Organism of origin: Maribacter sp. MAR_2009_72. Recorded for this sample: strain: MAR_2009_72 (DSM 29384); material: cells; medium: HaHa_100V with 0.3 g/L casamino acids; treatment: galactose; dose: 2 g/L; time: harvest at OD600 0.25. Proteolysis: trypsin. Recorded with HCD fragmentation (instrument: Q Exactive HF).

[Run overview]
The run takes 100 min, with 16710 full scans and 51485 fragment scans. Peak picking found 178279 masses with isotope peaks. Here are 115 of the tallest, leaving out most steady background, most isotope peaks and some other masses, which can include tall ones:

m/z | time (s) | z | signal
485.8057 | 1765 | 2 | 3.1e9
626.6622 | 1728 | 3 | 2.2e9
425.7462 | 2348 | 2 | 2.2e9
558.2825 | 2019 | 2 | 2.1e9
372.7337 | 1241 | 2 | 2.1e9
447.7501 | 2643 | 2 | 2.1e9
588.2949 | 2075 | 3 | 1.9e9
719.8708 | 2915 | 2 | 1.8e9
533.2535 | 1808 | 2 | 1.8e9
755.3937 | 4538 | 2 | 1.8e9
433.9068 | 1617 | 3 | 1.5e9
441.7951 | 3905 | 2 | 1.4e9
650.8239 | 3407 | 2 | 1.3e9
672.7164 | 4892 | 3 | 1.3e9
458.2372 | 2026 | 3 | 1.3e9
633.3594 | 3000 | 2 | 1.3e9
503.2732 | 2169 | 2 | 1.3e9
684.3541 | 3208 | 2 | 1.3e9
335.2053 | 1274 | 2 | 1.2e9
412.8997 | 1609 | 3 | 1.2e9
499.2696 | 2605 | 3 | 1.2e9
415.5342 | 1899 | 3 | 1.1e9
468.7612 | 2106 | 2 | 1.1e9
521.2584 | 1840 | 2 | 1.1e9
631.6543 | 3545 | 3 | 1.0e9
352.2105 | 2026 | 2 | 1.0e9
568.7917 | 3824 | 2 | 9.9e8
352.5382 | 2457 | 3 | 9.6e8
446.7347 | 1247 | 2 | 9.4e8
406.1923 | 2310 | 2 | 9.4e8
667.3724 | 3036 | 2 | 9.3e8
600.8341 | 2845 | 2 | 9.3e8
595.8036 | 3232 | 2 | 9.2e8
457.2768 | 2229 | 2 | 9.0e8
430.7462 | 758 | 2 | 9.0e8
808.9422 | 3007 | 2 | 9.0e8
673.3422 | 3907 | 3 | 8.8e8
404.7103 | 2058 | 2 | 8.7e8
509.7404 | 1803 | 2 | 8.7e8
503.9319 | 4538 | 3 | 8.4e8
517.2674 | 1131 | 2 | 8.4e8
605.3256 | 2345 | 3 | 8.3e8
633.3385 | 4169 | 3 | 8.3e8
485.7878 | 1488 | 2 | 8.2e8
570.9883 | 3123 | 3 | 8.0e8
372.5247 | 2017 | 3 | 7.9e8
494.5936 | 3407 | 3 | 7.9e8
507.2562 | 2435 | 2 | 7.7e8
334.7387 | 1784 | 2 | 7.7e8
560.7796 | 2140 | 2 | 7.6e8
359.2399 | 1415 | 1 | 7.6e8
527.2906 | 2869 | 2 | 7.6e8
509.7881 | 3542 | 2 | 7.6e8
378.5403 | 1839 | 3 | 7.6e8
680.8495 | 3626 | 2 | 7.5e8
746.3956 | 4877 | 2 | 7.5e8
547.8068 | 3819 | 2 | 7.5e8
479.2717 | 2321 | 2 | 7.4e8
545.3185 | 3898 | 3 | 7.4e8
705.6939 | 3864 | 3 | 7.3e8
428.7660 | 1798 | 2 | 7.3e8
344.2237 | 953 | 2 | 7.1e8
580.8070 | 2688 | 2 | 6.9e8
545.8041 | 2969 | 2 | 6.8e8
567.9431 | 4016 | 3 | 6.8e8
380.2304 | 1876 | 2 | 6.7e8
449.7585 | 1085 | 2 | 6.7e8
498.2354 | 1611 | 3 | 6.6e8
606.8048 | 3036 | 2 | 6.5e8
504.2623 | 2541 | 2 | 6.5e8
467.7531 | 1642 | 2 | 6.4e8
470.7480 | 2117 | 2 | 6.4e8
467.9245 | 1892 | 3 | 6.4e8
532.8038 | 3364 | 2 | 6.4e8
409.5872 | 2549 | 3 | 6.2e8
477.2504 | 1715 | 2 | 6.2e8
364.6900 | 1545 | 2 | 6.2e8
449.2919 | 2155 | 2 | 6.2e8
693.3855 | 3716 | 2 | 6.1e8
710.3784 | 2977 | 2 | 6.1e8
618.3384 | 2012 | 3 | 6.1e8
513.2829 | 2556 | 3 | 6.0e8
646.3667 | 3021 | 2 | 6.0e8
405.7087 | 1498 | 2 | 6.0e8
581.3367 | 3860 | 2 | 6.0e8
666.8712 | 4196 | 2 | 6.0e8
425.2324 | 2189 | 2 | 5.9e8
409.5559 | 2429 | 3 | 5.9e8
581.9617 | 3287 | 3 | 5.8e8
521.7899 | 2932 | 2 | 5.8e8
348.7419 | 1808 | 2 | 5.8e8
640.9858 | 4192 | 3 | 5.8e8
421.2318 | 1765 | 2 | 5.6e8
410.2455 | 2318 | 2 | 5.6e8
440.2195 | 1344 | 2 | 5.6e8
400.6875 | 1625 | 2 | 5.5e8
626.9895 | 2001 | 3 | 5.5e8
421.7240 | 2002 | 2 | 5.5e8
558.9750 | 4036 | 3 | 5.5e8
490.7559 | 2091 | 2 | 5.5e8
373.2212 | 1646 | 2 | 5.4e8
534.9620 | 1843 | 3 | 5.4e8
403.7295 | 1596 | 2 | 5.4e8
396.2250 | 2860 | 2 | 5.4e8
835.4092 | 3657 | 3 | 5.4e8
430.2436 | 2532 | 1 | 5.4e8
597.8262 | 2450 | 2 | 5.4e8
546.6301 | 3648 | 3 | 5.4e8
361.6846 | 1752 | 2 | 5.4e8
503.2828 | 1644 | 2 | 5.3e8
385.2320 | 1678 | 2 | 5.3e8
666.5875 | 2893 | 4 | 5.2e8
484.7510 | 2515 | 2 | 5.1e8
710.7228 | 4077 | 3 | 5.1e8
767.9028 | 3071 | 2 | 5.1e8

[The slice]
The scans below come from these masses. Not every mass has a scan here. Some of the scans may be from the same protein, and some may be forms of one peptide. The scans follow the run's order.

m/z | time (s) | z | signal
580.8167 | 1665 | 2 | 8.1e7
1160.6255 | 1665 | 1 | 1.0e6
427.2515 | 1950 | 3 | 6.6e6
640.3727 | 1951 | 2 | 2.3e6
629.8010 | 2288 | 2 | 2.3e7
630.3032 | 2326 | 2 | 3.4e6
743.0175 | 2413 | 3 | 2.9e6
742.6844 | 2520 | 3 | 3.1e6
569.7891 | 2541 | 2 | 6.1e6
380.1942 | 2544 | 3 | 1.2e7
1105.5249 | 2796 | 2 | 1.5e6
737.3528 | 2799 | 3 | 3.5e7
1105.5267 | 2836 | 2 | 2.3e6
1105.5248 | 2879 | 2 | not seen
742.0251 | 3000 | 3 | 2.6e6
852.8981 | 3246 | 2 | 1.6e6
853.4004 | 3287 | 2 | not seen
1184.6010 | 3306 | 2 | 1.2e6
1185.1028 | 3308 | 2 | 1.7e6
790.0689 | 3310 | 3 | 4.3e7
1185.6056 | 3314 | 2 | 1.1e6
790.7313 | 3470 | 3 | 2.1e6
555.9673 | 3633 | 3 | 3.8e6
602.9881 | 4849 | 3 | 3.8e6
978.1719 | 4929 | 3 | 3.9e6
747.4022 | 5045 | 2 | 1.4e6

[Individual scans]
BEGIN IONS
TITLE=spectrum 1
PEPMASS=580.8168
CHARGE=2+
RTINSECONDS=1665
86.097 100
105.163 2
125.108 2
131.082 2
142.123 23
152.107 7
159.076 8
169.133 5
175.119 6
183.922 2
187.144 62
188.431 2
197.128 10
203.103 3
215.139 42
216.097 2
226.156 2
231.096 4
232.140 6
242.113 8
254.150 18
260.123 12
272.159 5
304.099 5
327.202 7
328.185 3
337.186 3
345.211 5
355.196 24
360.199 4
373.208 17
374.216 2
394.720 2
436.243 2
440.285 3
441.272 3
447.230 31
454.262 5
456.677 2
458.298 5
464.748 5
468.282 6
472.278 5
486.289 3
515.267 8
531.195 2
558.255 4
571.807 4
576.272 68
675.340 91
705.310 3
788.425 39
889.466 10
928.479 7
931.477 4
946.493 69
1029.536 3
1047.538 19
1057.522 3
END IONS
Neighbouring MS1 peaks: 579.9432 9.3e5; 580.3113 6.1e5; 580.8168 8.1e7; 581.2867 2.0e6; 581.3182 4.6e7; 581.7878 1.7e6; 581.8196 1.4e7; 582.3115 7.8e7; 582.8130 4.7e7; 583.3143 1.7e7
Best candidate: ITGTLVESQGR [secure, 99%]
Peak identities: 175.119 [y1], 232.140 [y2], 360.199 [y3], 447.230 [y4], 576.272 [y5], 675.340 [y6], 788.425 [y7], 394.720 [y7++], 889.466 [y8], 946.493 [y9], 1047.538 [y10], 215.139 [b2], 272.159 [b3], 373.208 [b4], 486.289 [b5], 928.479 [y9-H2O], 464.748 [y9-H2O++], 1029.536 [y10-H2O], 515.267 [y10-H2O++], 197.128 [b2-H2O], 254.150 [b3-H2O], 355.196 [b4-H2O], 468.282 [b5-H2O], 187.144 [a2], 345.211 [a4], 458.298 [a5], 571.807 [p-H2O++], 131.082 [int(TG-CO)], 159.076 [int(TG)], 216.097 [int(SQ)], 242.113 [int(TGT-H2O)], 260.123 [int(TGT)], 86.097 [Imm-L/I]

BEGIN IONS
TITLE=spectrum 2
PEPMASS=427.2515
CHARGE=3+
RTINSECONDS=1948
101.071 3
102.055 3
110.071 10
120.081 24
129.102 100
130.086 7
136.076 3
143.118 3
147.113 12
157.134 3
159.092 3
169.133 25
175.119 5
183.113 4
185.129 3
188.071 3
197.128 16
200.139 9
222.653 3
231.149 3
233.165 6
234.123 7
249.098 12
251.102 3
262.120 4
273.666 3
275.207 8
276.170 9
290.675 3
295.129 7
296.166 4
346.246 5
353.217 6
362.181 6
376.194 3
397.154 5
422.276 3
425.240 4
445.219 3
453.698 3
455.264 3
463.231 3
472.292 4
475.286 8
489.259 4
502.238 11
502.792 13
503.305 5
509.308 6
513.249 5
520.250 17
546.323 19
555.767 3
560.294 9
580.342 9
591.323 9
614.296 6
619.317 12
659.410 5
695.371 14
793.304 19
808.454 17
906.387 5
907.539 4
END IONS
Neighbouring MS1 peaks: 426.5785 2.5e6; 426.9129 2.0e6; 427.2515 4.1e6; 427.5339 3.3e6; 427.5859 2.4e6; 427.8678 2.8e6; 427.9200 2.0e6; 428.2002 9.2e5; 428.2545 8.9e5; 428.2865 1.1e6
Best candidate: FKPVIDASFKK [secure, 99%]
Peak identities: 147.113 [y1], 275.207 [y2], 422.276 [y3], 509.308 [y4], 580.342 [y5], 290.675 [y5++], 695.371 [y6], 808.454 [y7], 502.792 [y9++], 276.170 [b2], 472.292 [b4], 129.102 [y1-H2O], 130.086 [y1-NH3], 455.264 [b4-NH3], 425.240 [int(PVID)], 120.081 [Imm-F]

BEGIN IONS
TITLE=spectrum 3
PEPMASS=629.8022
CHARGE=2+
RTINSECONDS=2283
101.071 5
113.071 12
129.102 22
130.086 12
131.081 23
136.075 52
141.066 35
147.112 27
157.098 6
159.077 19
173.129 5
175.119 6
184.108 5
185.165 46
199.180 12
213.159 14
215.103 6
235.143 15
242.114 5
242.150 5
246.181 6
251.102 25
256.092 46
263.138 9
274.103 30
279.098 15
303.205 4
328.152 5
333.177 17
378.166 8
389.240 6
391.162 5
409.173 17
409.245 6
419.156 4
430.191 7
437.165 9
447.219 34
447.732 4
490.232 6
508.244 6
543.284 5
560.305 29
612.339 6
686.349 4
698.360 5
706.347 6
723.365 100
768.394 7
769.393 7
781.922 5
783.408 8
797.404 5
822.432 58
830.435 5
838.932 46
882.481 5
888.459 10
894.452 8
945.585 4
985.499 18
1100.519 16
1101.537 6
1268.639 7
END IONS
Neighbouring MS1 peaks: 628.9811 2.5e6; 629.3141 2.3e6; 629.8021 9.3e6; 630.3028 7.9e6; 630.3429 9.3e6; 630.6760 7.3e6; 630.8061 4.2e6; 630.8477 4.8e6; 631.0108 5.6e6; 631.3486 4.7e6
Best candidate: GTDYVYLNGEK [secure, 99%]
Peak identities: 147.112 [y1], 333.177 [y3], 447.219 [y4], 560.305 [y5], 723.365 [y6], 822.432 [y7], 985.499 [y8], 1100.519 [y9], 159.077 [b2], 274.103 [b3], 437.165 [b4], 129.102 [y1-H2O], 130.086 [y1-NH3], 430.191 [y4-NH3], 706.347 [y6-NH3], 141.066 [b2-H2O], 256.092 [b3-H2O], 419.156 [b4-H2O], 131.081 [a2], 409.173 [a4], 235.143 [int(YV-CO)], 251.102 [int(DY-CO)], 263.138 [int(YV)], 279.098 [int(DY)], 378.166 [int(DYV)], 136.075 [Imm-Y]

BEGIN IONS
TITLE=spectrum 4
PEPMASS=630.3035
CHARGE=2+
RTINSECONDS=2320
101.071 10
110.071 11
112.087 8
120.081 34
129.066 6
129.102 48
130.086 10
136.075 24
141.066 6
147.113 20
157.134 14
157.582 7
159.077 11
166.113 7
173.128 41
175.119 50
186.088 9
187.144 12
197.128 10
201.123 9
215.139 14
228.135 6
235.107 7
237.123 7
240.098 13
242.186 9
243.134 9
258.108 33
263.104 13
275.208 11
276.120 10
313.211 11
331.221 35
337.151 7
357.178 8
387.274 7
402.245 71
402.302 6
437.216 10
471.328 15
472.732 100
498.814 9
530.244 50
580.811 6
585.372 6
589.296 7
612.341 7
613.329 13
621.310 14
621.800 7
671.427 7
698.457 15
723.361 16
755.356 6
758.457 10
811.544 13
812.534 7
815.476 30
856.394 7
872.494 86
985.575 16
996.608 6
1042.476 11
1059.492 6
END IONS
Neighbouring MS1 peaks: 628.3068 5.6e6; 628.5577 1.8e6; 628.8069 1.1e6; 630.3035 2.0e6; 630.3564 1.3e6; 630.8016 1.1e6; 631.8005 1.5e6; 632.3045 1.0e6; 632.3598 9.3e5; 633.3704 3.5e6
Best candidate: GTDYVYLNGEK picked at isotope +1 [uncertain, 45%]
Peak identities: 147.113 [y1], 723.361 [y6], 159.077 [b2], 129.102 [y1-H2O], 130.086 [y1-NH3], 141.066 [b2-H2O], 136.075 [Imm-Y]

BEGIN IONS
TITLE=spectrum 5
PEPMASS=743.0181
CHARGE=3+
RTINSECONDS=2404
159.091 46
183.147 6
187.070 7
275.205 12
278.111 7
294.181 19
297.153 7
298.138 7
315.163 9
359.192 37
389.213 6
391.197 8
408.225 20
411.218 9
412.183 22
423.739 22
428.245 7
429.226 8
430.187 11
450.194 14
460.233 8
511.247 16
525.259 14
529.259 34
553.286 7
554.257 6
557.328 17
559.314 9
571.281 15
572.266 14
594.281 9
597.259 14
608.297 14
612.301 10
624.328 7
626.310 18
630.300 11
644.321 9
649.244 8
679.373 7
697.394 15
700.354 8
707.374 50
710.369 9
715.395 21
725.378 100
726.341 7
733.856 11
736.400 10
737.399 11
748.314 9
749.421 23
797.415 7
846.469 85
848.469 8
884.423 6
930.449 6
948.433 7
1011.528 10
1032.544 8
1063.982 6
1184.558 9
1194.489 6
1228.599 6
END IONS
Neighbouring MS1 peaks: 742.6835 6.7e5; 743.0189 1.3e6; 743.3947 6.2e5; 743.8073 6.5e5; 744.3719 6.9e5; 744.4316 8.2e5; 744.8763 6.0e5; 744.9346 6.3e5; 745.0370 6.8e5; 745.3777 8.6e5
Best candidate: VGSM[Oxidation]EEVSTSGNWPPVYDKK picked at isotope +1 [probable, 90%]
Peak identities: 275.205 [y2], 553.286 [y4], 749.421 [y6], 846.469 [y7], 423.739 [y7++], 1032.544 [y8], 1063.982 [y19++], 649.244 [b6], 748.314 [b7], 1194.489 [b12], 294.181 [int(PPV)], 572.266 [int(PPVYD)], 159.091 [Imm-W]

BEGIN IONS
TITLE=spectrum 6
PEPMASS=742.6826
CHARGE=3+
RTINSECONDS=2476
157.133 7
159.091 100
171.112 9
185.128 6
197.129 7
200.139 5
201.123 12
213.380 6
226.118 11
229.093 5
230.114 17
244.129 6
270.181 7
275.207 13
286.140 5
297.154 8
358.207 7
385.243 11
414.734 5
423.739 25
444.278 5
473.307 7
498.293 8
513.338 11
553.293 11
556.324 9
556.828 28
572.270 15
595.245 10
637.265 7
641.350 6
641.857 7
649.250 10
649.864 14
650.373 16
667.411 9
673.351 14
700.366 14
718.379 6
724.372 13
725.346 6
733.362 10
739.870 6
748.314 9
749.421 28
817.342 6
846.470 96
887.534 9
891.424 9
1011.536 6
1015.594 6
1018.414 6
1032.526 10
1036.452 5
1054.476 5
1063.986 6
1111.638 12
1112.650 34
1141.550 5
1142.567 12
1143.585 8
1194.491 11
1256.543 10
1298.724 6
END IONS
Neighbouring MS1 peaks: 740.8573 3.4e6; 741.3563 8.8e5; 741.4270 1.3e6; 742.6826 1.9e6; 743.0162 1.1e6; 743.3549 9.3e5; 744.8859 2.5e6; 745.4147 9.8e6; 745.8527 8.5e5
Best candidate: VGSM[Oxidation]EEVSTSGNWPPVYDKK [probable, 90%]
Peak identities: 275.207 [y2], 553.293 [y4], 749.421 [y6], 846.470 [y7], 423.739 [y7++], 739.870 [y13++], 1063.986 [y19++], 244.129 [b3], 649.250 [b6], 748.314 [b7], 1194.491 [b12], 414.734 [y7-H2O++], 226.118 [b3-H2O], 817.342 [b8-H2O], 197.129 [int(PV)], 572.270 [int(PPVYD)], 700.366 [int(PPVYDK)], 159.091 [Imm-W]

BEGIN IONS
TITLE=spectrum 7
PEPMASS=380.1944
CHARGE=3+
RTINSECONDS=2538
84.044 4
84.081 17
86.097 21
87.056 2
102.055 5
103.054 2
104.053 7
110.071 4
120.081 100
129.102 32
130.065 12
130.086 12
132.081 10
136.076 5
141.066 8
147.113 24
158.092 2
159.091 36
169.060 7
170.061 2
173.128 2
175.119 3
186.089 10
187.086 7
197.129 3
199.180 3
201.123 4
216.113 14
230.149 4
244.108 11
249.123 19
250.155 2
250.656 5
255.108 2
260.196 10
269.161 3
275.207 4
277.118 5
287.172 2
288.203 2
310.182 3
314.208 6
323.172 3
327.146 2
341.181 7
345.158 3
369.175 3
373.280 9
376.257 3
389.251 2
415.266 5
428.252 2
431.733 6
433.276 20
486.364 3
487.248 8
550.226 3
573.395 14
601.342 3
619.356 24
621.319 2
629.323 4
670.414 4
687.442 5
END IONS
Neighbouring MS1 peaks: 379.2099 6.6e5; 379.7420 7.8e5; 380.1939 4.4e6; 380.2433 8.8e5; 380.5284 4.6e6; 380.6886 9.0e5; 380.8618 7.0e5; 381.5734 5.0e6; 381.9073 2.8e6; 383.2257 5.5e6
Best candidate: FEGWWGTKK [secure, 99%]
Protein: Kynureninase (kynU, A0A1H4JBW2, Maribacter dokdonensis)
Peak identities: 147.113 [y1], 275.207 [y2], 376.257 [y3], 433.276 [y4], 619.356 [y5], 310.182 [y5++], 431.733 [y7++], 277.118 [b2], 129.102 [y1-H2O], 130.086 [y1-NH3], 415.266 [y4-H2O], 601.342 [y5-H2O], 487.248 [y8-H2O++], 249.123 [a2], 216.113 [int(GW-CO)], 230.149 [int(TK)], 244.108 [int(GW)], 269.161 [int(GTK-H2O)], 287.172 [int(GTK)], 327.146 [int(WGT-H2O)], 345.158 [int(WGT)], 84.044 [Imm-E-H2O], 84.081 [Imm-K-NH3], 102.055 [Imm-E], 120.081 [Imm-F], 159.091 [Imm-W]

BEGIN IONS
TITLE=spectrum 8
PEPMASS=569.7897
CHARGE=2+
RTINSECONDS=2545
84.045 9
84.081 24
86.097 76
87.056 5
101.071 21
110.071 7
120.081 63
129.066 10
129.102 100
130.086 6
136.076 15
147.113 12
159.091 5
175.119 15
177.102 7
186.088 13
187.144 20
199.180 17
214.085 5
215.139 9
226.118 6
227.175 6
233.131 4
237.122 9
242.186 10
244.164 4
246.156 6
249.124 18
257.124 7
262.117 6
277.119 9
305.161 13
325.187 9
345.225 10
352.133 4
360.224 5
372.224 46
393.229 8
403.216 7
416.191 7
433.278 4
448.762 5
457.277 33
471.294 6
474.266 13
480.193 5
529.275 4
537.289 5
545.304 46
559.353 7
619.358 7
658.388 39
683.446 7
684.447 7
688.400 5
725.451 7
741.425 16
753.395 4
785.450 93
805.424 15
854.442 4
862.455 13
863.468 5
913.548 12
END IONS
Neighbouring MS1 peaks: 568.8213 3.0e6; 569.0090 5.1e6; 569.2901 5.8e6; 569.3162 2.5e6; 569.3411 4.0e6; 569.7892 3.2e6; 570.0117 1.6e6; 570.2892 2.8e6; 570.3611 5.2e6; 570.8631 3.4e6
Best candidate: AGGFM[Oxidation]IAEVAR picked at isotope +1 [probable, 90%]; or FEGWWGTKK [outside chance, 5%]
Protein: a variant or close relative of M42 family metallopeptidase (V1I91_12650, A0ABU7IVF2, Maribacter cobaltidurans)
Peak identities (top candidate): 175.119 [y1], 246.156 [y2], 345.225 [y3], 474.266 [y4], 545.304 [y5], 658.388 [y6], 805.424 [y7], 403.216 [y7++], 129.066 [b2], 186.088 [b3], 480.193 [b5], 741.425 [y7-CH4SO], 416.191 [b5-CH4SO], 529.275 [b6-CH4SO], 101.071 [a2], 537.289 [p-CH4SO++], 262.117 [int(GGF)], 352.133 [int(GFM[Oxidation])], 84.045 [Imm-E-H2O], 86.097 [Imm-L/I], 120.081 [Imm-F]
Further peaks fit a co-eluting peptide: AGQALRPNTILVVPGAK (3+), giving 147.113 [y1], 257.124 [b3], 372.224 [y4], 471.294 [y5], 683.446 [y7]

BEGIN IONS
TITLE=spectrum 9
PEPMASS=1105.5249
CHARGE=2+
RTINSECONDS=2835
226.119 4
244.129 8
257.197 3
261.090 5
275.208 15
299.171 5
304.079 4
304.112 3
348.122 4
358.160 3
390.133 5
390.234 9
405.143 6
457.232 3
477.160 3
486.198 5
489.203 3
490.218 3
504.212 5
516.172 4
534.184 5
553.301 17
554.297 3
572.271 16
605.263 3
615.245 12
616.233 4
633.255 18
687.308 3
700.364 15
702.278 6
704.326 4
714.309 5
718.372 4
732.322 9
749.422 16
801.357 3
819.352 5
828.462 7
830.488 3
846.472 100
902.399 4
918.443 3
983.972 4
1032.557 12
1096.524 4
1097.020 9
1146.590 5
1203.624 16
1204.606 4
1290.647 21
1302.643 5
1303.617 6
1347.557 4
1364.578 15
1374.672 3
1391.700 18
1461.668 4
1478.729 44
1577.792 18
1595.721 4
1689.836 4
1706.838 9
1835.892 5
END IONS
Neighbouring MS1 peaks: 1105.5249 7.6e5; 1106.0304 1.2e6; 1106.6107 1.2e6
Relative to scan 6, this peptide measures about 15.99 Da lighter. Recurring here: that scan's b3, y2, y4, y6 and y7. Moved by the same mass: that scan's b6 to 633.255, b7 to 732.322.
Best candidate: VGSMEEVSTSGNWPPVYDKK [secure, 99%]
Peak identities: 275.208 [y2], 390.234 [y3], 553.301 [y4], 749.422 [y6], 846.472 [y7], 1032.557 [y8], 1146.590 [y9], 1203.624 [y10], 1290.647 [y11], 1391.700 [y12], 1478.729 [y13], 1577.792 [y14], 1706.838 [y15], 1835.892 [y16], 918.443 [y16++], 983.972 [y17++], 244.129 [b3], 504.212 [b5], 633.255 [b6], 732.322 [b7], 819.352 [b8], 1364.578 [b13], 257.197 [y2-H2O], 828.462 [y7-H2O], 1374.672 [y12-NH3], 226.119 [b3-H2O], 486.198 [b5-H2O], 615.245 [b6-H2O], 714.309 [b7-H2O], 902.399 [b9-H2O], 1347.557 [b13-NH3], 605.263 [a6], 704.326 [a7], 1096.524 [p-H2O++], 1097.020 [p-NH3++], 261.090 [int(ME)], 348.122 [int(SME)], 358.160 [int(EEV)], 390.133 [int(MEE)], 405.143 [int(GSME)], 489.203 [int(MEEV)], 572.271 [int(PPVYD)], 700.364 [int(PPVYDK)]

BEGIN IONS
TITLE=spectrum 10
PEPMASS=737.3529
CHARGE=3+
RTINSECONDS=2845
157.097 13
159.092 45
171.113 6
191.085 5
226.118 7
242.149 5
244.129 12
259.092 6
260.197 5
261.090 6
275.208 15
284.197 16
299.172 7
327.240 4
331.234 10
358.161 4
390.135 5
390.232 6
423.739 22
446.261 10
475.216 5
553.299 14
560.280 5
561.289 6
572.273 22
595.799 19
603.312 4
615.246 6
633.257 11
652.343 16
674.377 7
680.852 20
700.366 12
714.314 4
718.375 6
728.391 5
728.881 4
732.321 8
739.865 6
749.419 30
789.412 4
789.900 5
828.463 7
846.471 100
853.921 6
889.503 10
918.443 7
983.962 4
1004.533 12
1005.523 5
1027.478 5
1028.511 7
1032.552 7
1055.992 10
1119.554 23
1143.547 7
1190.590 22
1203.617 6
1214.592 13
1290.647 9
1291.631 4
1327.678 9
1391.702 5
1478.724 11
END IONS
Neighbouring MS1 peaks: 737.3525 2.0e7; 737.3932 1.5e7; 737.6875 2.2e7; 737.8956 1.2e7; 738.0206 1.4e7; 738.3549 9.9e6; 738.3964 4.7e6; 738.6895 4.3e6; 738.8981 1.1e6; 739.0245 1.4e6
The same neutral mass as scan 9, at another charge and at about the same time. Shared peaks include scan 9's y7, y8, y10, y11, y12, y13, y16++ and y17++.
Best candidate: VGSMEEVSTSGNWPPVYDKK [secure, 99%]
Peak identities: 275.208 [y2], 390.232 [y3], 553.299 [y4], 749.419 [y6], 846.471 [y7], 423.739 [y7++], 1032.552 [y8], 1203.617 [y10], 1290.647 [y11], 1391.702 [y12], 1478.724 [y13], 739.865 [y13++], 853.921 [y15++], 918.443 [y16++], 983.962 [y17++], 1027.478 [y18++], 1055.992 [y19++], 157.097 [b2], 244.129 [b3], 633.257 [b6], 732.321 [b7], 828.463 [y7-H2O], 226.118 [b3-H2O], 615.246 [b6-H2O], 714.314 [b7-H2O], 259.092 [int(EE)], 261.090 [int(ME)], 358.161 [int(EEV)], 390.135 [int(MEE)], 475.216 [int(PVYD)], 572.273 [int(PPVYD)], 603.312 [int(PVYDK)], 700.366 [int(PPVYDK)], 159.092 [Imm-W]

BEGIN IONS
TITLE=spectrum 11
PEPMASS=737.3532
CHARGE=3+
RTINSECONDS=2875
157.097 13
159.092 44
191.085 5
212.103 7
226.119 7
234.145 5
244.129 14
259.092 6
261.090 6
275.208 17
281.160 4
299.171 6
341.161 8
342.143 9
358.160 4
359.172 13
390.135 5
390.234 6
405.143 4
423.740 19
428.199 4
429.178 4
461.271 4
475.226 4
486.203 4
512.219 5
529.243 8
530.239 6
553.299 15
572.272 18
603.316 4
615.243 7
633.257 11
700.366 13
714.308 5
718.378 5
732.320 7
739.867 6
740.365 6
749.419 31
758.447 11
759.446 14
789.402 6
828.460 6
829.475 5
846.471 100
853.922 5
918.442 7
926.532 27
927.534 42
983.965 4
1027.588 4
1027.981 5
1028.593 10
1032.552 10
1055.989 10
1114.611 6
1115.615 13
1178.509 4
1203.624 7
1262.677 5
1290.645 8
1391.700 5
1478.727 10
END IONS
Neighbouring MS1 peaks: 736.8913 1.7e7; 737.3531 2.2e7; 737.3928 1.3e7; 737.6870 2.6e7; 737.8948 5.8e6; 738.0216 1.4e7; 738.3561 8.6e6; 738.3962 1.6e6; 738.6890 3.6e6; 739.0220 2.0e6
Same precursor as scan 10. The peaks in common include that scan's y11, y12, y13, y13++, y15++, y16++, y17++ and y19++.
Best candidate: VGSMEEVSTSGNWPPVYDKK [secure, 99%]
Peak identities: 275.208 [y2], 390.234 [y3], 553.299 [y4], 749.419 [y6], 846.471 [y7], 423.740 [y7++], 1032.552 [y8], 1203.624 [y10], 1290.645 [y11], 1391.700 [y12], 1478.727 [y13], 739.867 [y13++], 789.402 [y14++], 853.922 [y15++], 918.442 [y16++], 983.965 [y17++], 1055.989 [y19++], 157.097 [b2], 244.129 [b3], 633.257 [b6], 732.320 [b7], 1178.509 [b12], 828.460 [y7-H2O], 226.119 [b3-H2O], 486.203 [b5-H2O], 615.243 [b6-H2O], 714.308 [b7-H2O], 259.092 [int(EE)], 261.090 [int(ME)], 358.160 [int(EEV)], 390.135 [int(MEE)], 405.143 [int(GSME)], 572.272 [int(PPVYD)], 603.316 [int(PVYDK)], 700.366 [int(PPVYDK)], 159.092 [Imm-W], 740.365 [y13++ isotope]

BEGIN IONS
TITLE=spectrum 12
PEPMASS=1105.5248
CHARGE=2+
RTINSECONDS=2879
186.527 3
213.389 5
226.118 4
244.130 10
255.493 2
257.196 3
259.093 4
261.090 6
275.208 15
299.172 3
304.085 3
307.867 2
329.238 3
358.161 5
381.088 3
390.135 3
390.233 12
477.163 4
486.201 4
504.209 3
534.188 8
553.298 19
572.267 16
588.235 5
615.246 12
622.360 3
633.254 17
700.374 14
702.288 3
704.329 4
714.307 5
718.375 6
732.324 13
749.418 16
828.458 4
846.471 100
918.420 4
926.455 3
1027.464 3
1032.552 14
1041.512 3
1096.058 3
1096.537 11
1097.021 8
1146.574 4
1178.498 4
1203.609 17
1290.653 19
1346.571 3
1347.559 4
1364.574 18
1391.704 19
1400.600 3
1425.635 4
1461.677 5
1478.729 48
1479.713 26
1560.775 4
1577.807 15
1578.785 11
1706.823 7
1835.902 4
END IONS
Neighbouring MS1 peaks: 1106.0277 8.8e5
Same precursor as scan 9. Recurring here: that scan's y9, y10, y11, y12, y13, y14, y15 and y16.
Best candidate: VGSMEEVSTSGNWPPVYDKK [secure, 99%]
Peak identities: 275.208 [y2], 390.233 [y3], 553.298 [y4], 749.418 [y6], 846.471 [y7], 1032.552 [y8], 1146.574 [y9], 1203.609 [y10], 1290.653 [y11], 1391.704 [y12], 1478.729 [y13], 1577.807 [y14], 1706.823 [y15], 1835.902 [y16], 1027.464 [y18++], 244.130 [b3], 504.209 [b5], 633.254 [b6], 732.324 [b7], 1178.498 [b12], 1364.574 [b13], 257.196 [y2-H2O], 828.458 [y7-H2O], 1461.677 [y13-NH3], 1560.775 [y14-NH3], 226.118 [b3-H2O], 486.201 [b5-H2O], 615.246 [b6-H2O], 714.307 [b7-H2O], 1346.571 [b13-H2O], 1347.559 [b13-NH3], 704.329 [a7], 1096.537 [p-H2O++], 1097.021 [p-NH3++], 259.093 [int(EE)], 261.090 [int(ME)], 358.161 [int(EEV)], 390.135 [int(MEE)], 477.163 [int(SMEE)], 572.267 [int(PPVYD)]

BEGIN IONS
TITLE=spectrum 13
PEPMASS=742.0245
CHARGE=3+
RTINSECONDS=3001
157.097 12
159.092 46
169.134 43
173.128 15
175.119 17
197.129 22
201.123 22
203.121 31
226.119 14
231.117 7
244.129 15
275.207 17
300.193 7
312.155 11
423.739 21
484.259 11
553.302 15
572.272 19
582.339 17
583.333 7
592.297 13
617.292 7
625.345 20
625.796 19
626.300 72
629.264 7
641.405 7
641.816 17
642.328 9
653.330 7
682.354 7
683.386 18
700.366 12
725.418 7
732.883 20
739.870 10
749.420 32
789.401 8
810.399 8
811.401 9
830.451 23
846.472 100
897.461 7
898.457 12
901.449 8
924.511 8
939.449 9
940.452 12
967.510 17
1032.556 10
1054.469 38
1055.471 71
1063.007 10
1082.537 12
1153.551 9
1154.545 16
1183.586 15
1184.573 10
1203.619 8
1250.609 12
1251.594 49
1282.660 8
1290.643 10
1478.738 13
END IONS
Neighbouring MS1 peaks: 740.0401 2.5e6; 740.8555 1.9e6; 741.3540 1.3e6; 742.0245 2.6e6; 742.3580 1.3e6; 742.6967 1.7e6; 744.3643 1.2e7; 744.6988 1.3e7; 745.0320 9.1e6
Best candidate: VGSME[Methyl]EVSTSGNWPPVYDKK [uncertain, 45%]; or VGSMEE[Methyl]VSTSGNWPPVYDKK [uncertain, 45%]
Peak identities (top candidate): 275.207 [y2], 553.302 [y4], 749.420 [y6], 846.472 [y7], 423.739 [y7++], 1032.556 [y8], 1203.619 [y10], 1290.643 [y11], 1478.738 [y13], 739.870 [y13++], 789.401 [y14++], 1063.007 [y19++], 157.097 [b2], 244.129 [b3], 226.119 [b3-H2O], 629.264 [b6-H2O], 572.272 [int(PPVYD)], 700.366 [int(PPVYDK)], 159.092 [Imm-W]

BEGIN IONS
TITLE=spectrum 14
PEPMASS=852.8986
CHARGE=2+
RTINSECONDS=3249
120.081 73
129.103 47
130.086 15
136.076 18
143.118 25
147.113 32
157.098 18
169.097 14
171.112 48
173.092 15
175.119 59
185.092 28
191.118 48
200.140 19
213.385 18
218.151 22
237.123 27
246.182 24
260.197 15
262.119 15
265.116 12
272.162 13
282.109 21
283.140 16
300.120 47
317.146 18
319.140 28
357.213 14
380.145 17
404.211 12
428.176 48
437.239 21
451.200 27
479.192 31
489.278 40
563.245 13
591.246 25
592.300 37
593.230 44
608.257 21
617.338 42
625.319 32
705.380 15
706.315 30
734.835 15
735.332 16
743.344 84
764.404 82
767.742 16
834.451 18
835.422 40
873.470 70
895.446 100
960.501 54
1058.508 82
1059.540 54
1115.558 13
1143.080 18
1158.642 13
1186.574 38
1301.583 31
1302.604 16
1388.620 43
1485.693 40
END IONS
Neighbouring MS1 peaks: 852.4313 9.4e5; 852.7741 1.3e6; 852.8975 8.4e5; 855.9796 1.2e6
Best candidate: AFPSDQYMFQSQVR picked at isotope +1 [secure, 99%]
Protein: Kynureninase (kynU, A0A1H4JBW2, Maribacter dokdonensis)
Peak identities: 175.119 [y1], 489.278 [y4], 617.338 [y5], 764.404 [y6], 895.446 [y7], 1058.508 [y8], 1186.574 [y9], 1301.583 [y10], 1388.620 [y11], 1485.693 [y12], 743.344 [y12++], 734.835 [y12-NH3++], 191.118 [a2], 282.109 [int(PSD-H2O)], 300.120 [int(PSD)], 428.176 [int(PSDQ)], 591.246 [int(PSDQY)], 120.081 [Imm-F], 136.076 [Imm-Y], 735.332 [y12-NH3++ isotope]

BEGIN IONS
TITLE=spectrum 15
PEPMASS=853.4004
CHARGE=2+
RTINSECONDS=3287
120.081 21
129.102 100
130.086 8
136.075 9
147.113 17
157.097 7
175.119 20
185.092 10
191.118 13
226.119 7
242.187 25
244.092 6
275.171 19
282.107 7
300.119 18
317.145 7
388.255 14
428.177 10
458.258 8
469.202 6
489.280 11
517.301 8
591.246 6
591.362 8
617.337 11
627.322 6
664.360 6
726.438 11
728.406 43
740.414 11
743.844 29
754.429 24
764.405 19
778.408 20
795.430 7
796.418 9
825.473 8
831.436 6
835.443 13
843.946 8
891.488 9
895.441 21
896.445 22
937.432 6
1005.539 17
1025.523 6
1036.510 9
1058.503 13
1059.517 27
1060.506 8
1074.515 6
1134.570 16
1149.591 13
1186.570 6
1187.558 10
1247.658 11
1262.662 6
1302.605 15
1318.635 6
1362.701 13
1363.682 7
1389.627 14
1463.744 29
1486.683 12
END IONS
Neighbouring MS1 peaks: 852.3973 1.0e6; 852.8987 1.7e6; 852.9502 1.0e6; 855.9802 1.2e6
Best candidate: AFPSDQYMFQSQVR picked at isotope +2 [favoured, 80%]; or AFPSDQ[Deamidated]YMFQSQVR picked at isotope +1 [outside chance, 15%]
Protein: Kynureninase (kynU, A0A1H4JBW2, Maribacter dokdonensis)
Peak identities (top candidate): 175.119 [y1], 489.280 [y4], 617.337 [y5], 764.405 [y6], 895.441 [y7], 1058.503 [y8], 1186.570 [y9], 191.118 [a2], 120.081 [Imm-F], 136.075 [Imm-Y], 896.445 [y7 isotope]

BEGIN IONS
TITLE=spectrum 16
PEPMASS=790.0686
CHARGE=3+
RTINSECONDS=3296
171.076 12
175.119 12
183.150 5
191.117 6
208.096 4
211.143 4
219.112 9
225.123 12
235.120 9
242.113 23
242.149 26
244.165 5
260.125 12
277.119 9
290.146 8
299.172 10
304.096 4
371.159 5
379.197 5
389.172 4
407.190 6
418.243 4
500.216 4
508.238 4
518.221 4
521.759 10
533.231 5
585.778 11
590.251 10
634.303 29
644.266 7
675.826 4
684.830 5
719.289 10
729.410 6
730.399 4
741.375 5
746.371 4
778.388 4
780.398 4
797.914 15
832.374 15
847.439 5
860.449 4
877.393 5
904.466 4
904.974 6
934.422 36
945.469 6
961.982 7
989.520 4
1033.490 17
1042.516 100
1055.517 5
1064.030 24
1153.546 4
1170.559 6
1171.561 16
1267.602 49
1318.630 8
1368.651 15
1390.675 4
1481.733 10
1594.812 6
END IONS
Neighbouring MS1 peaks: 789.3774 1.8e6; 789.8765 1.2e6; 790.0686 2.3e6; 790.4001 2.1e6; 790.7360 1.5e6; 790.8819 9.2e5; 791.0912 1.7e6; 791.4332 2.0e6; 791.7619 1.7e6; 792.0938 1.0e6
Best candidate: LQGFDNVILTPHVGGSTEEAQR [secure, 99%]
Peak identities: 175.119 [y1], 877.393 [y8], 934.422 [y9], 1033.490 [y10], 1170.559 [y11], 585.778 [y11++], 1267.602 [y12], 634.303 [y12++], 1368.651 [y13], 684.830 [y13++], 1481.733 [y14], 741.375 [y14++], 1594.812 [y15], 797.914 [y15++], 847.439 [y16++], 904.466 [y17++], 961.982 [y18++], 1064.030 [y20++], 242.149 [b2], 299.172 [b3], 508.238 [y10-H2O++], 675.826 [y13-H2O++], 1055.517 [y20-NH3++], 225.123 [b2-NH3], 860.449 [b17-NH3++], 235.120 [int(PH)], 904.974 [y17++ isotope]

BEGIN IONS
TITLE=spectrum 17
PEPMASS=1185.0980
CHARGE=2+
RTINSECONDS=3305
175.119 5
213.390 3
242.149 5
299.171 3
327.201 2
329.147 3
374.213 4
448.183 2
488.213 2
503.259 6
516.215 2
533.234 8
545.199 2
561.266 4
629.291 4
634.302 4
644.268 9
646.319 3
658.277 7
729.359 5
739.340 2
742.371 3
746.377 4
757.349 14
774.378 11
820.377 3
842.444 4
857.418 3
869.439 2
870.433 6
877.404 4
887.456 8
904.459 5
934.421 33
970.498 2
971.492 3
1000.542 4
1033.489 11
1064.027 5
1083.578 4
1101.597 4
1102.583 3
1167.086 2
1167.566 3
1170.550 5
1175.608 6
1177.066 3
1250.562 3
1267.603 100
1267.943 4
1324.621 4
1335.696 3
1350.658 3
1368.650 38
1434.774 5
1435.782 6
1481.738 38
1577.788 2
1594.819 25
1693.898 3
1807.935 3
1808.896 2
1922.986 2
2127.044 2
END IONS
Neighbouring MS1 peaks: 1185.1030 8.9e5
Best candidate: LQGFDNVILTPHVGGSTEEAQR picked at isotope +1 [secure, 99%]
Peak identities: 175.119 [y1], 374.213 [y3], 503.259 [y4], 820.377 [y7], 877.404 [y8], 934.421 [y9], 1033.489 [y10], 1170.550 [y11], 1267.603 [y12], 634.302 [y12++], 1368.650 [y13], 1481.738 [y14], 1594.819 [y15], 1693.898 [y16], 1807.935 [y17], 904.459 [y17++], 1922.986 [y18], 2127.044 [y20], 1064.027 [y20++], 242.149 [b2], 299.171 [b3], 561.266 [b5], 774.378 [b7], 887.456 [b8], 1000.542 [b9], 1101.597 [b10], 1335.696 [b12], 1434.774 [b13], 1250.562 [y12-NH3], 1350.658 [y13-H2O], 1577.788 [y15-NH3], 658.277 [b6-NH3], 757.349 [b7-NH3], 869.439 [b8-H2O], 870.433 [b8-NH3], 1083.578 [b10-H2O], 746.377 [a7], 1175.608 [p-H2O++], 327.201 [int(NVI)], 329.147 [int(DNV)], 448.183 [int(QGFD)], 1435.782 [b13 isotope]

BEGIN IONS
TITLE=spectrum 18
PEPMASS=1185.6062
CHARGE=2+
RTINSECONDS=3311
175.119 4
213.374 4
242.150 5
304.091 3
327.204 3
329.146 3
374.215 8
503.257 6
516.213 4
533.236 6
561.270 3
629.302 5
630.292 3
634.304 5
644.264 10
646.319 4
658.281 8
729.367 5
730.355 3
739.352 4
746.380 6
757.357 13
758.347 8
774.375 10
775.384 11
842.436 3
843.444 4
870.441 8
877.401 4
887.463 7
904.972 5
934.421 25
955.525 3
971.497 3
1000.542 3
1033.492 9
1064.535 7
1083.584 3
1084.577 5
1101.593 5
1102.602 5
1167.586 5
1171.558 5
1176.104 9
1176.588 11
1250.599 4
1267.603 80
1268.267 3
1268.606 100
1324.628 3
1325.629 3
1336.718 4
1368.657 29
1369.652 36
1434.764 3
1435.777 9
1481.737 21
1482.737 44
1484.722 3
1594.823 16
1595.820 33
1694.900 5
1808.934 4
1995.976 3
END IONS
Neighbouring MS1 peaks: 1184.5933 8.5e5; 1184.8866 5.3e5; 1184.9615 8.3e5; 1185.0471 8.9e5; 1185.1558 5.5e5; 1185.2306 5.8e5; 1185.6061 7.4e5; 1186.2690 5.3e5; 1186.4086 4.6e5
Best candidate: LQGFDNVILTPHVGGSTEEAQR picked at isotope +2 [secure, 99%]
Peak identities: 175.119 [y1], 374.215 [y3], 503.257 [y4], 877.401 [y8], 934.421 [y9], 1033.492 [y10], 1267.603 [y12], 634.304 [y12++], 1368.657 [y13], 1481.737 [y14], 1594.823 [y15], 242.150 [b2], 561.270 [b5], 774.375 [b7], 887.463 [b8], 1000.542 [b9], 1101.593 [b10], 1434.764 [b13], 658.281 [b6-NH3], 757.357 [b7-NH3], 870.441 [b8-NH3], 1083.584 [b10-H2O], 1084.577 [b10-NH3], 746.380 [a7], 327.204 [int(NVI)], 329.146 [int(DNV)], 775.384 [b7 isotope], 1102.602 [b10 isotope], 1268.606 [y12 isotope], 1369.652 [y13 isotope], 1435.777 [b13 isotope], 1482.737 [y14 isotope], 1595.820 [y15 isotope]

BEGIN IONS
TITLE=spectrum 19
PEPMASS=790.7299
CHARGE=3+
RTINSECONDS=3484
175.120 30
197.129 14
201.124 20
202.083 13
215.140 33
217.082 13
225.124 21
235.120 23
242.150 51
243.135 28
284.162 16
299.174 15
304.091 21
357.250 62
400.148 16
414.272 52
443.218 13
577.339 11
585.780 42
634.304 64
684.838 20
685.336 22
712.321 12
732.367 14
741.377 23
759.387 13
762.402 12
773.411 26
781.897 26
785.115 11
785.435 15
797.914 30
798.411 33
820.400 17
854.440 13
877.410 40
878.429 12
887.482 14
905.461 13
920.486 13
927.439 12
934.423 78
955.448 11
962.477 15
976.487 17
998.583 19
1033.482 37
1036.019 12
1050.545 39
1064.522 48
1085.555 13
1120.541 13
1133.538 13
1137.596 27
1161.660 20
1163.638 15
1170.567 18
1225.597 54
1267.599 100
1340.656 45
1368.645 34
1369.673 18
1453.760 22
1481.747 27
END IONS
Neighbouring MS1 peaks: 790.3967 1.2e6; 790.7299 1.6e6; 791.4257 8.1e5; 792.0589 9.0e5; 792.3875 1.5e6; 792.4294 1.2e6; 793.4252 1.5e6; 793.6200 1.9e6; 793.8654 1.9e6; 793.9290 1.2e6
Best candidate: LQGFDN[Deamidated]VILTPHVGGSTEEAQR picked at isotope +1 [probable, 90%]
Peak identities: 175.120 [y1], 877.410 [y8], 934.423 [y9], 1033.482 [y10], 1170.567 [y11], 585.780 [y11++], 1267.599 [y12], 634.304 [y12++], 1368.645 [y13], 684.838 [y13++], 1481.747 [y14], 741.377 [y14++], 797.914 [y15++], 962.477 [y18++], 1036.019 [y19++], 1064.522 [y20++], 242.150 [b2], 299.174 [b3], 732.367 [y14-H2O++], 225.124 [b2-NH3], 1085.555 [b10-NH3], 197.129 [int(LT-H2O)], 202.083 [int(GGS)], 215.140 [int(LT)], 235.120 [int(PH)], 443.218 [int(DN[Deamidated]VI)], 685.336 [y13++ isotope], 798.411 [y15++ isotope]

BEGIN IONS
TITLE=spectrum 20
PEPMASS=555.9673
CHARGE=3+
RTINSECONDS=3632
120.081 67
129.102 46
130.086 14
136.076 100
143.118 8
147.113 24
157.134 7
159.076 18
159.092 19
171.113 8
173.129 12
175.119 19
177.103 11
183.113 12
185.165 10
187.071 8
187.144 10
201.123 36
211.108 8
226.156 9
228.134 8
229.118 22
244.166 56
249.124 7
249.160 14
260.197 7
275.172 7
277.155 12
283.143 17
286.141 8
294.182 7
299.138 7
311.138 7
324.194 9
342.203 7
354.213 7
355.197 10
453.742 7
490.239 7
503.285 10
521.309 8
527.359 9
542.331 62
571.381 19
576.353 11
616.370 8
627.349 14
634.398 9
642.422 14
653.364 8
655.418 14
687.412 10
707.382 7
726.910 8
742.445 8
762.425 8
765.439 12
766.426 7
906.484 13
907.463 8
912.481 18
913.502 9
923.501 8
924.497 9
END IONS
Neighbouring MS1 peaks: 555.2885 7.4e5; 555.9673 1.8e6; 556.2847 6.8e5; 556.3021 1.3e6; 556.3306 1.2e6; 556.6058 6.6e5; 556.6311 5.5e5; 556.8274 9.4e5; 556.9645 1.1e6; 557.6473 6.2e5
Best candidate: EVIYFTGNSLGLQPK [secure, 99%]
Protein: Kynureninase (kynU, A0A1H4JBW2, Maribacter dokdonensis)
Peak identities: 147.113 [y1], 244.166 [y2], 542.331 [y5], 655.418 [y6], 742.445 [y7], 913.502 [y9], 229.118 [b2], 342.203 [b3], 129.102 [y1-H2O], 130.086 [y1-NH3], 226.156 [y2-H2O], 354.213 [y3-H2O], 355.197 [y3-NH3], 211.108 [b2-H2O], 324.194 [b3-H2O], 201.123 [a2], 143.118 [int(LG-CO)], 159.076 [int(TG)], 171.113 [int(LG)], 249.124 [int(FT)], 249.160 [int(IY-CO)], 277.155 [int(IY)], 283.143 [int(YF-CO)], 311.138 [int(YF)], 120.081 [Imm-F], 136.076 [Imm-Y]
Further peaks fit a co-eluting peptide: KINDGVLGDIAPTILK (3+), giving 260.197 [y2], 571.381 [y5], 627.349 [b6], 642.422 [y6], 912.481 [b9]

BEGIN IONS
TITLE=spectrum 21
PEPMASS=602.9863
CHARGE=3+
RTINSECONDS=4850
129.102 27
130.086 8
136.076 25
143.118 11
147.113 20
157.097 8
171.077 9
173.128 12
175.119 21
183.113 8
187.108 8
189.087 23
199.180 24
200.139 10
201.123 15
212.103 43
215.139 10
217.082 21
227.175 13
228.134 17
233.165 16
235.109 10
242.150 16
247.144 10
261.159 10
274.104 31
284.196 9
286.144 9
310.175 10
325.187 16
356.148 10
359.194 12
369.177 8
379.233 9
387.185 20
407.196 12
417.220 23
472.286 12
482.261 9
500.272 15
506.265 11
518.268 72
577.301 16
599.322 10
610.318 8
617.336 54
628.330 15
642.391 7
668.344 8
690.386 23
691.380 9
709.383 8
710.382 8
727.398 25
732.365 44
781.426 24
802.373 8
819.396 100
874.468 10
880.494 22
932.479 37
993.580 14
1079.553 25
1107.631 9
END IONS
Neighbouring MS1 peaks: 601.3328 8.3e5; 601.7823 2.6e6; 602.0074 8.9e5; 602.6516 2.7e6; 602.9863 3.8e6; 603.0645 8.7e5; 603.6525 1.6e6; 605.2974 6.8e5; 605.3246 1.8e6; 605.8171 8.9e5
Best candidate: SEGLIQVFLSDVTNQR picked at isotope +1 [secure, 99%]
Peak identities: 175.119 [y1], 417.220 [y3], 518.268 [y4], 617.336 [y5], 732.365 [y6], 819.396 [y7], 932.479 [y8], 1079.553 [y9], 710.382 [y12++], 217.082 [b2], 274.104 [b3], 387.185 [b4], 500.272 [b5], 628.330 [b6], 727.398 [b7], 874.468 [b8], 599.322 [y5-H2O], 802.373 [y7-NH3], 369.177 [b4-H2O], 482.261 [b5-H2O], 610.318 [b6-H2O], 709.383 [b7-H2O], 189.087 [a2], 359.194 [a4], 173.128 [int(LS-CO)], 183.113 [int(LS-H2O)], 199.180 [int(LI-CO)], 200.139 [int(QV-CO)], 201.123 [int(LS)], 227.175 [int(LI)], 228.134 [int(QV)], 233.165 [int(FL-CO)], 242.150 [int(IQ)], 247.144 [int(VF)], 261.159 [int(FL)], 284.196 [int(GLI)]

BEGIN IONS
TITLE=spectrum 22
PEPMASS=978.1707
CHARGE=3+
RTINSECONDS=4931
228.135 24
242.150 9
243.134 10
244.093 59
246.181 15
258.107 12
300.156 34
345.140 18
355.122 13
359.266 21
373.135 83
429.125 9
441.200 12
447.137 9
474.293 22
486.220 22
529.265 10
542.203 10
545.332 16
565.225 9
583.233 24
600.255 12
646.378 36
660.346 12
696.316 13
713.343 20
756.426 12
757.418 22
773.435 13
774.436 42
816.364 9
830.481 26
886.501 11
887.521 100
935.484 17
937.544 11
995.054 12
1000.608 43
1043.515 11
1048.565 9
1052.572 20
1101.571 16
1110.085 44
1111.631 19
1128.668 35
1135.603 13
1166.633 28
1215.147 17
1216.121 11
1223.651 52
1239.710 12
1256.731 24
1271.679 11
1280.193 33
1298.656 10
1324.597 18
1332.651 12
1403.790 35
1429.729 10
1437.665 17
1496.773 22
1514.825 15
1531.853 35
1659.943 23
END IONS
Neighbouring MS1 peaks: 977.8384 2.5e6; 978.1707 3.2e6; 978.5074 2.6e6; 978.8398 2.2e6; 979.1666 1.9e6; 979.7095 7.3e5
Best candidate: DAGELNLDDDTIKQFQQILQTADLVK picked at isotope +1 [secure, 99%]
Peak identities: 246.181 [y2], 359.266 [y3], 474.293 [y4], 545.332 [y5], 646.378 [y6], 774.436 [y7], 887.521 [y8], 1000.608 [y9], 1128.668 [y10], 1256.731 [y11], 1403.790 [y12], 1531.853 [y13], 1659.943 [y14], 830.481 [y14++], 937.544 [y16++], 995.054 [y17++], 1052.572 [y18++], 1110.085 [y19++], 1166.633 [y20++], 1223.651 [y21++], 1280.193 [y22++], 244.093 [b3], 373.135 [b4], 486.220 [b5], 600.255 [b6], 713.343 [b7], 756.426 [y7-H2O], 757.418 [y7-NH3], 1111.631 [y10-NH3], 1239.710 [y11-NH3], 1514.825 [y13-NH3], 1101.571 [y19-NH3++], 1215.147 [y21-NH3++], 1271.679 [y22-NH3++], 355.122 [b4-H2O], 583.233 [b6-NH3], 696.316 [b7-NH3], 345.140 [a4], 228.135 [int(LN)], 242.150 [int(QI)], 243.134 [int(EL)], 258.107 [int(AGE)], 300.156 [int(GEL)], 447.137 [int(DDDT)]

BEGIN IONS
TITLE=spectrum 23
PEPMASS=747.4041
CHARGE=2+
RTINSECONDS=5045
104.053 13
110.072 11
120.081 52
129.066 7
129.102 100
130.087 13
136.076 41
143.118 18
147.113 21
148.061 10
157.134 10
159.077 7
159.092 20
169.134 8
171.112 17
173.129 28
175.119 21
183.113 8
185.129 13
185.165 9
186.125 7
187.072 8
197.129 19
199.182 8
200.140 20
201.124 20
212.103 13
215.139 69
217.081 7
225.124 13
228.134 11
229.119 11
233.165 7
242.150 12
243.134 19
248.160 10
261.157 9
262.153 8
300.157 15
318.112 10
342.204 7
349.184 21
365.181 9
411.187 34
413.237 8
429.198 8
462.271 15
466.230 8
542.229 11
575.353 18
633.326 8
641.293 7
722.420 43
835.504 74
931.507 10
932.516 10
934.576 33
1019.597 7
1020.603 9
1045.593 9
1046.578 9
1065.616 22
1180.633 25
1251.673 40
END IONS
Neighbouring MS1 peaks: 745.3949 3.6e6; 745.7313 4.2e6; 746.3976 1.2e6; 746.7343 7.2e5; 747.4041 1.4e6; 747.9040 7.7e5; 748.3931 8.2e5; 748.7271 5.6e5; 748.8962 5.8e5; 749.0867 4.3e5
Best candidate: EIADMVLFLLSSR [secure, 99%]
Peak identities: 175.119 [y1], 262.153 [y2], 349.184 [y3], 462.271 [y4], 575.353 [y5], 722.420 [y6], 835.504 [y7], 934.576 [y8], 1065.616 [y9], 1180.633 [y10], 1251.673 [y11], 243.134 [b2], 429.198 [b4], 225.124 [b2-H2O], 411.187 [b4-H2O], 542.229 [b5-H2O], 641.293 [b6-H2O], 215.139 [a2], 157.134 [int(IA-CO)], 159.077 [int(AD-CO)], 173.129 [int(LS-CO)], 183.113 [int(LS-H2O)], 185.129 [int(IA)], 187.072 [int(AD)], 201.124 [int(LS)], 300.157 [int(IAD)], 318.112 [int(ADM)], 104.053 [Imm-M], 120.081 [Imm-F]

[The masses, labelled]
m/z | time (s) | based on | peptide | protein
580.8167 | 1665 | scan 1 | ITGTLVESQGR | -
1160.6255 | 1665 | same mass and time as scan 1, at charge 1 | ITGTLVESQGR | -
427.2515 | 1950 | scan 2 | FKPVIDASFKK | -
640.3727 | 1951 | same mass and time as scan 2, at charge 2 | FKPVIDASFKK | -
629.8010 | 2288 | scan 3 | GTDYVYLNGEK | -
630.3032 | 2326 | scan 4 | GTDYVYLNGEK picked at isotope +1 (only a guess) | -
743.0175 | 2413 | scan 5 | VGSM[Oxidation]EEVSTSGNWPPVYDKK picked at isotope +1 | -
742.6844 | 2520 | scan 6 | VGSM[Oxidation]EEVSTSGNWPPVYDKK | -
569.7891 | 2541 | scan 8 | AGGFM[Oxidation]IAEVAR picked at isotope +1 | a variant or close relative of M42 family metallopeptidase (A0ABU7IVF2)
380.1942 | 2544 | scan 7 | FEGWWGTKK | kynU
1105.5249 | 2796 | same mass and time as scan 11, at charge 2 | VGSMEEVSTSGNWPPVYDKK | -
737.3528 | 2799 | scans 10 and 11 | VGSMEEVSTSGNWPPVYDKK | -
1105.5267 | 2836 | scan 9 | VGSMEEVSTSGNWPPVYDKK | -
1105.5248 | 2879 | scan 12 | VGSMEEVSTSGNWPPVYDKK | -
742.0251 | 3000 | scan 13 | VGSME[Methyl]EVSTSGNWPPVYDKK (site uncertain) | -
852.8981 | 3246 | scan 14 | AFPSDQYMFQSQVR picked at isotope +1 | kynU
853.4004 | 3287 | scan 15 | AFPSDQYMFQSQVR picked at isotope +2 (uncertain) | kynU
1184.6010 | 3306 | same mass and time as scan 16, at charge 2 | LQGFDNVILTPHVGGSTEEAQR | -
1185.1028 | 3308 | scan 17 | LQGFDNVILTPHVGGSTEEAQR picked at isotope +1 | -
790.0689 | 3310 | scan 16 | LQGFDNVILTPHVGGSTEEAQR | -
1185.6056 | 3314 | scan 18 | LQGFDNVILTPHVGGSTEEAQR picked at isotope +2 | -
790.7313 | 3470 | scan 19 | LQGFDN[Deamidated]VILTPHVGGSTEEAQR picked at isotope +1 | -
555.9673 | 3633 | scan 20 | EVIYFTGNSLGLQPK | kynU
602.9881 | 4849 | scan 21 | SEGLIQVFLSDVTNQR picked at isotope +1 | -
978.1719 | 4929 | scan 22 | DAGELNLDDDTIKQFQQILQTADLVK picked at isotope +1 | -
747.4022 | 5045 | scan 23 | EIADMVLFLLSSR | -

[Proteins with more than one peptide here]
- Scans 7, 14, 15 and 20: 3 peptides of Kynureninase (kynU, A0A1H4JBW2, Maribacter dokdonensis). These scans cover residues 52-66, 149-162 and 288-296 of its 439 residues.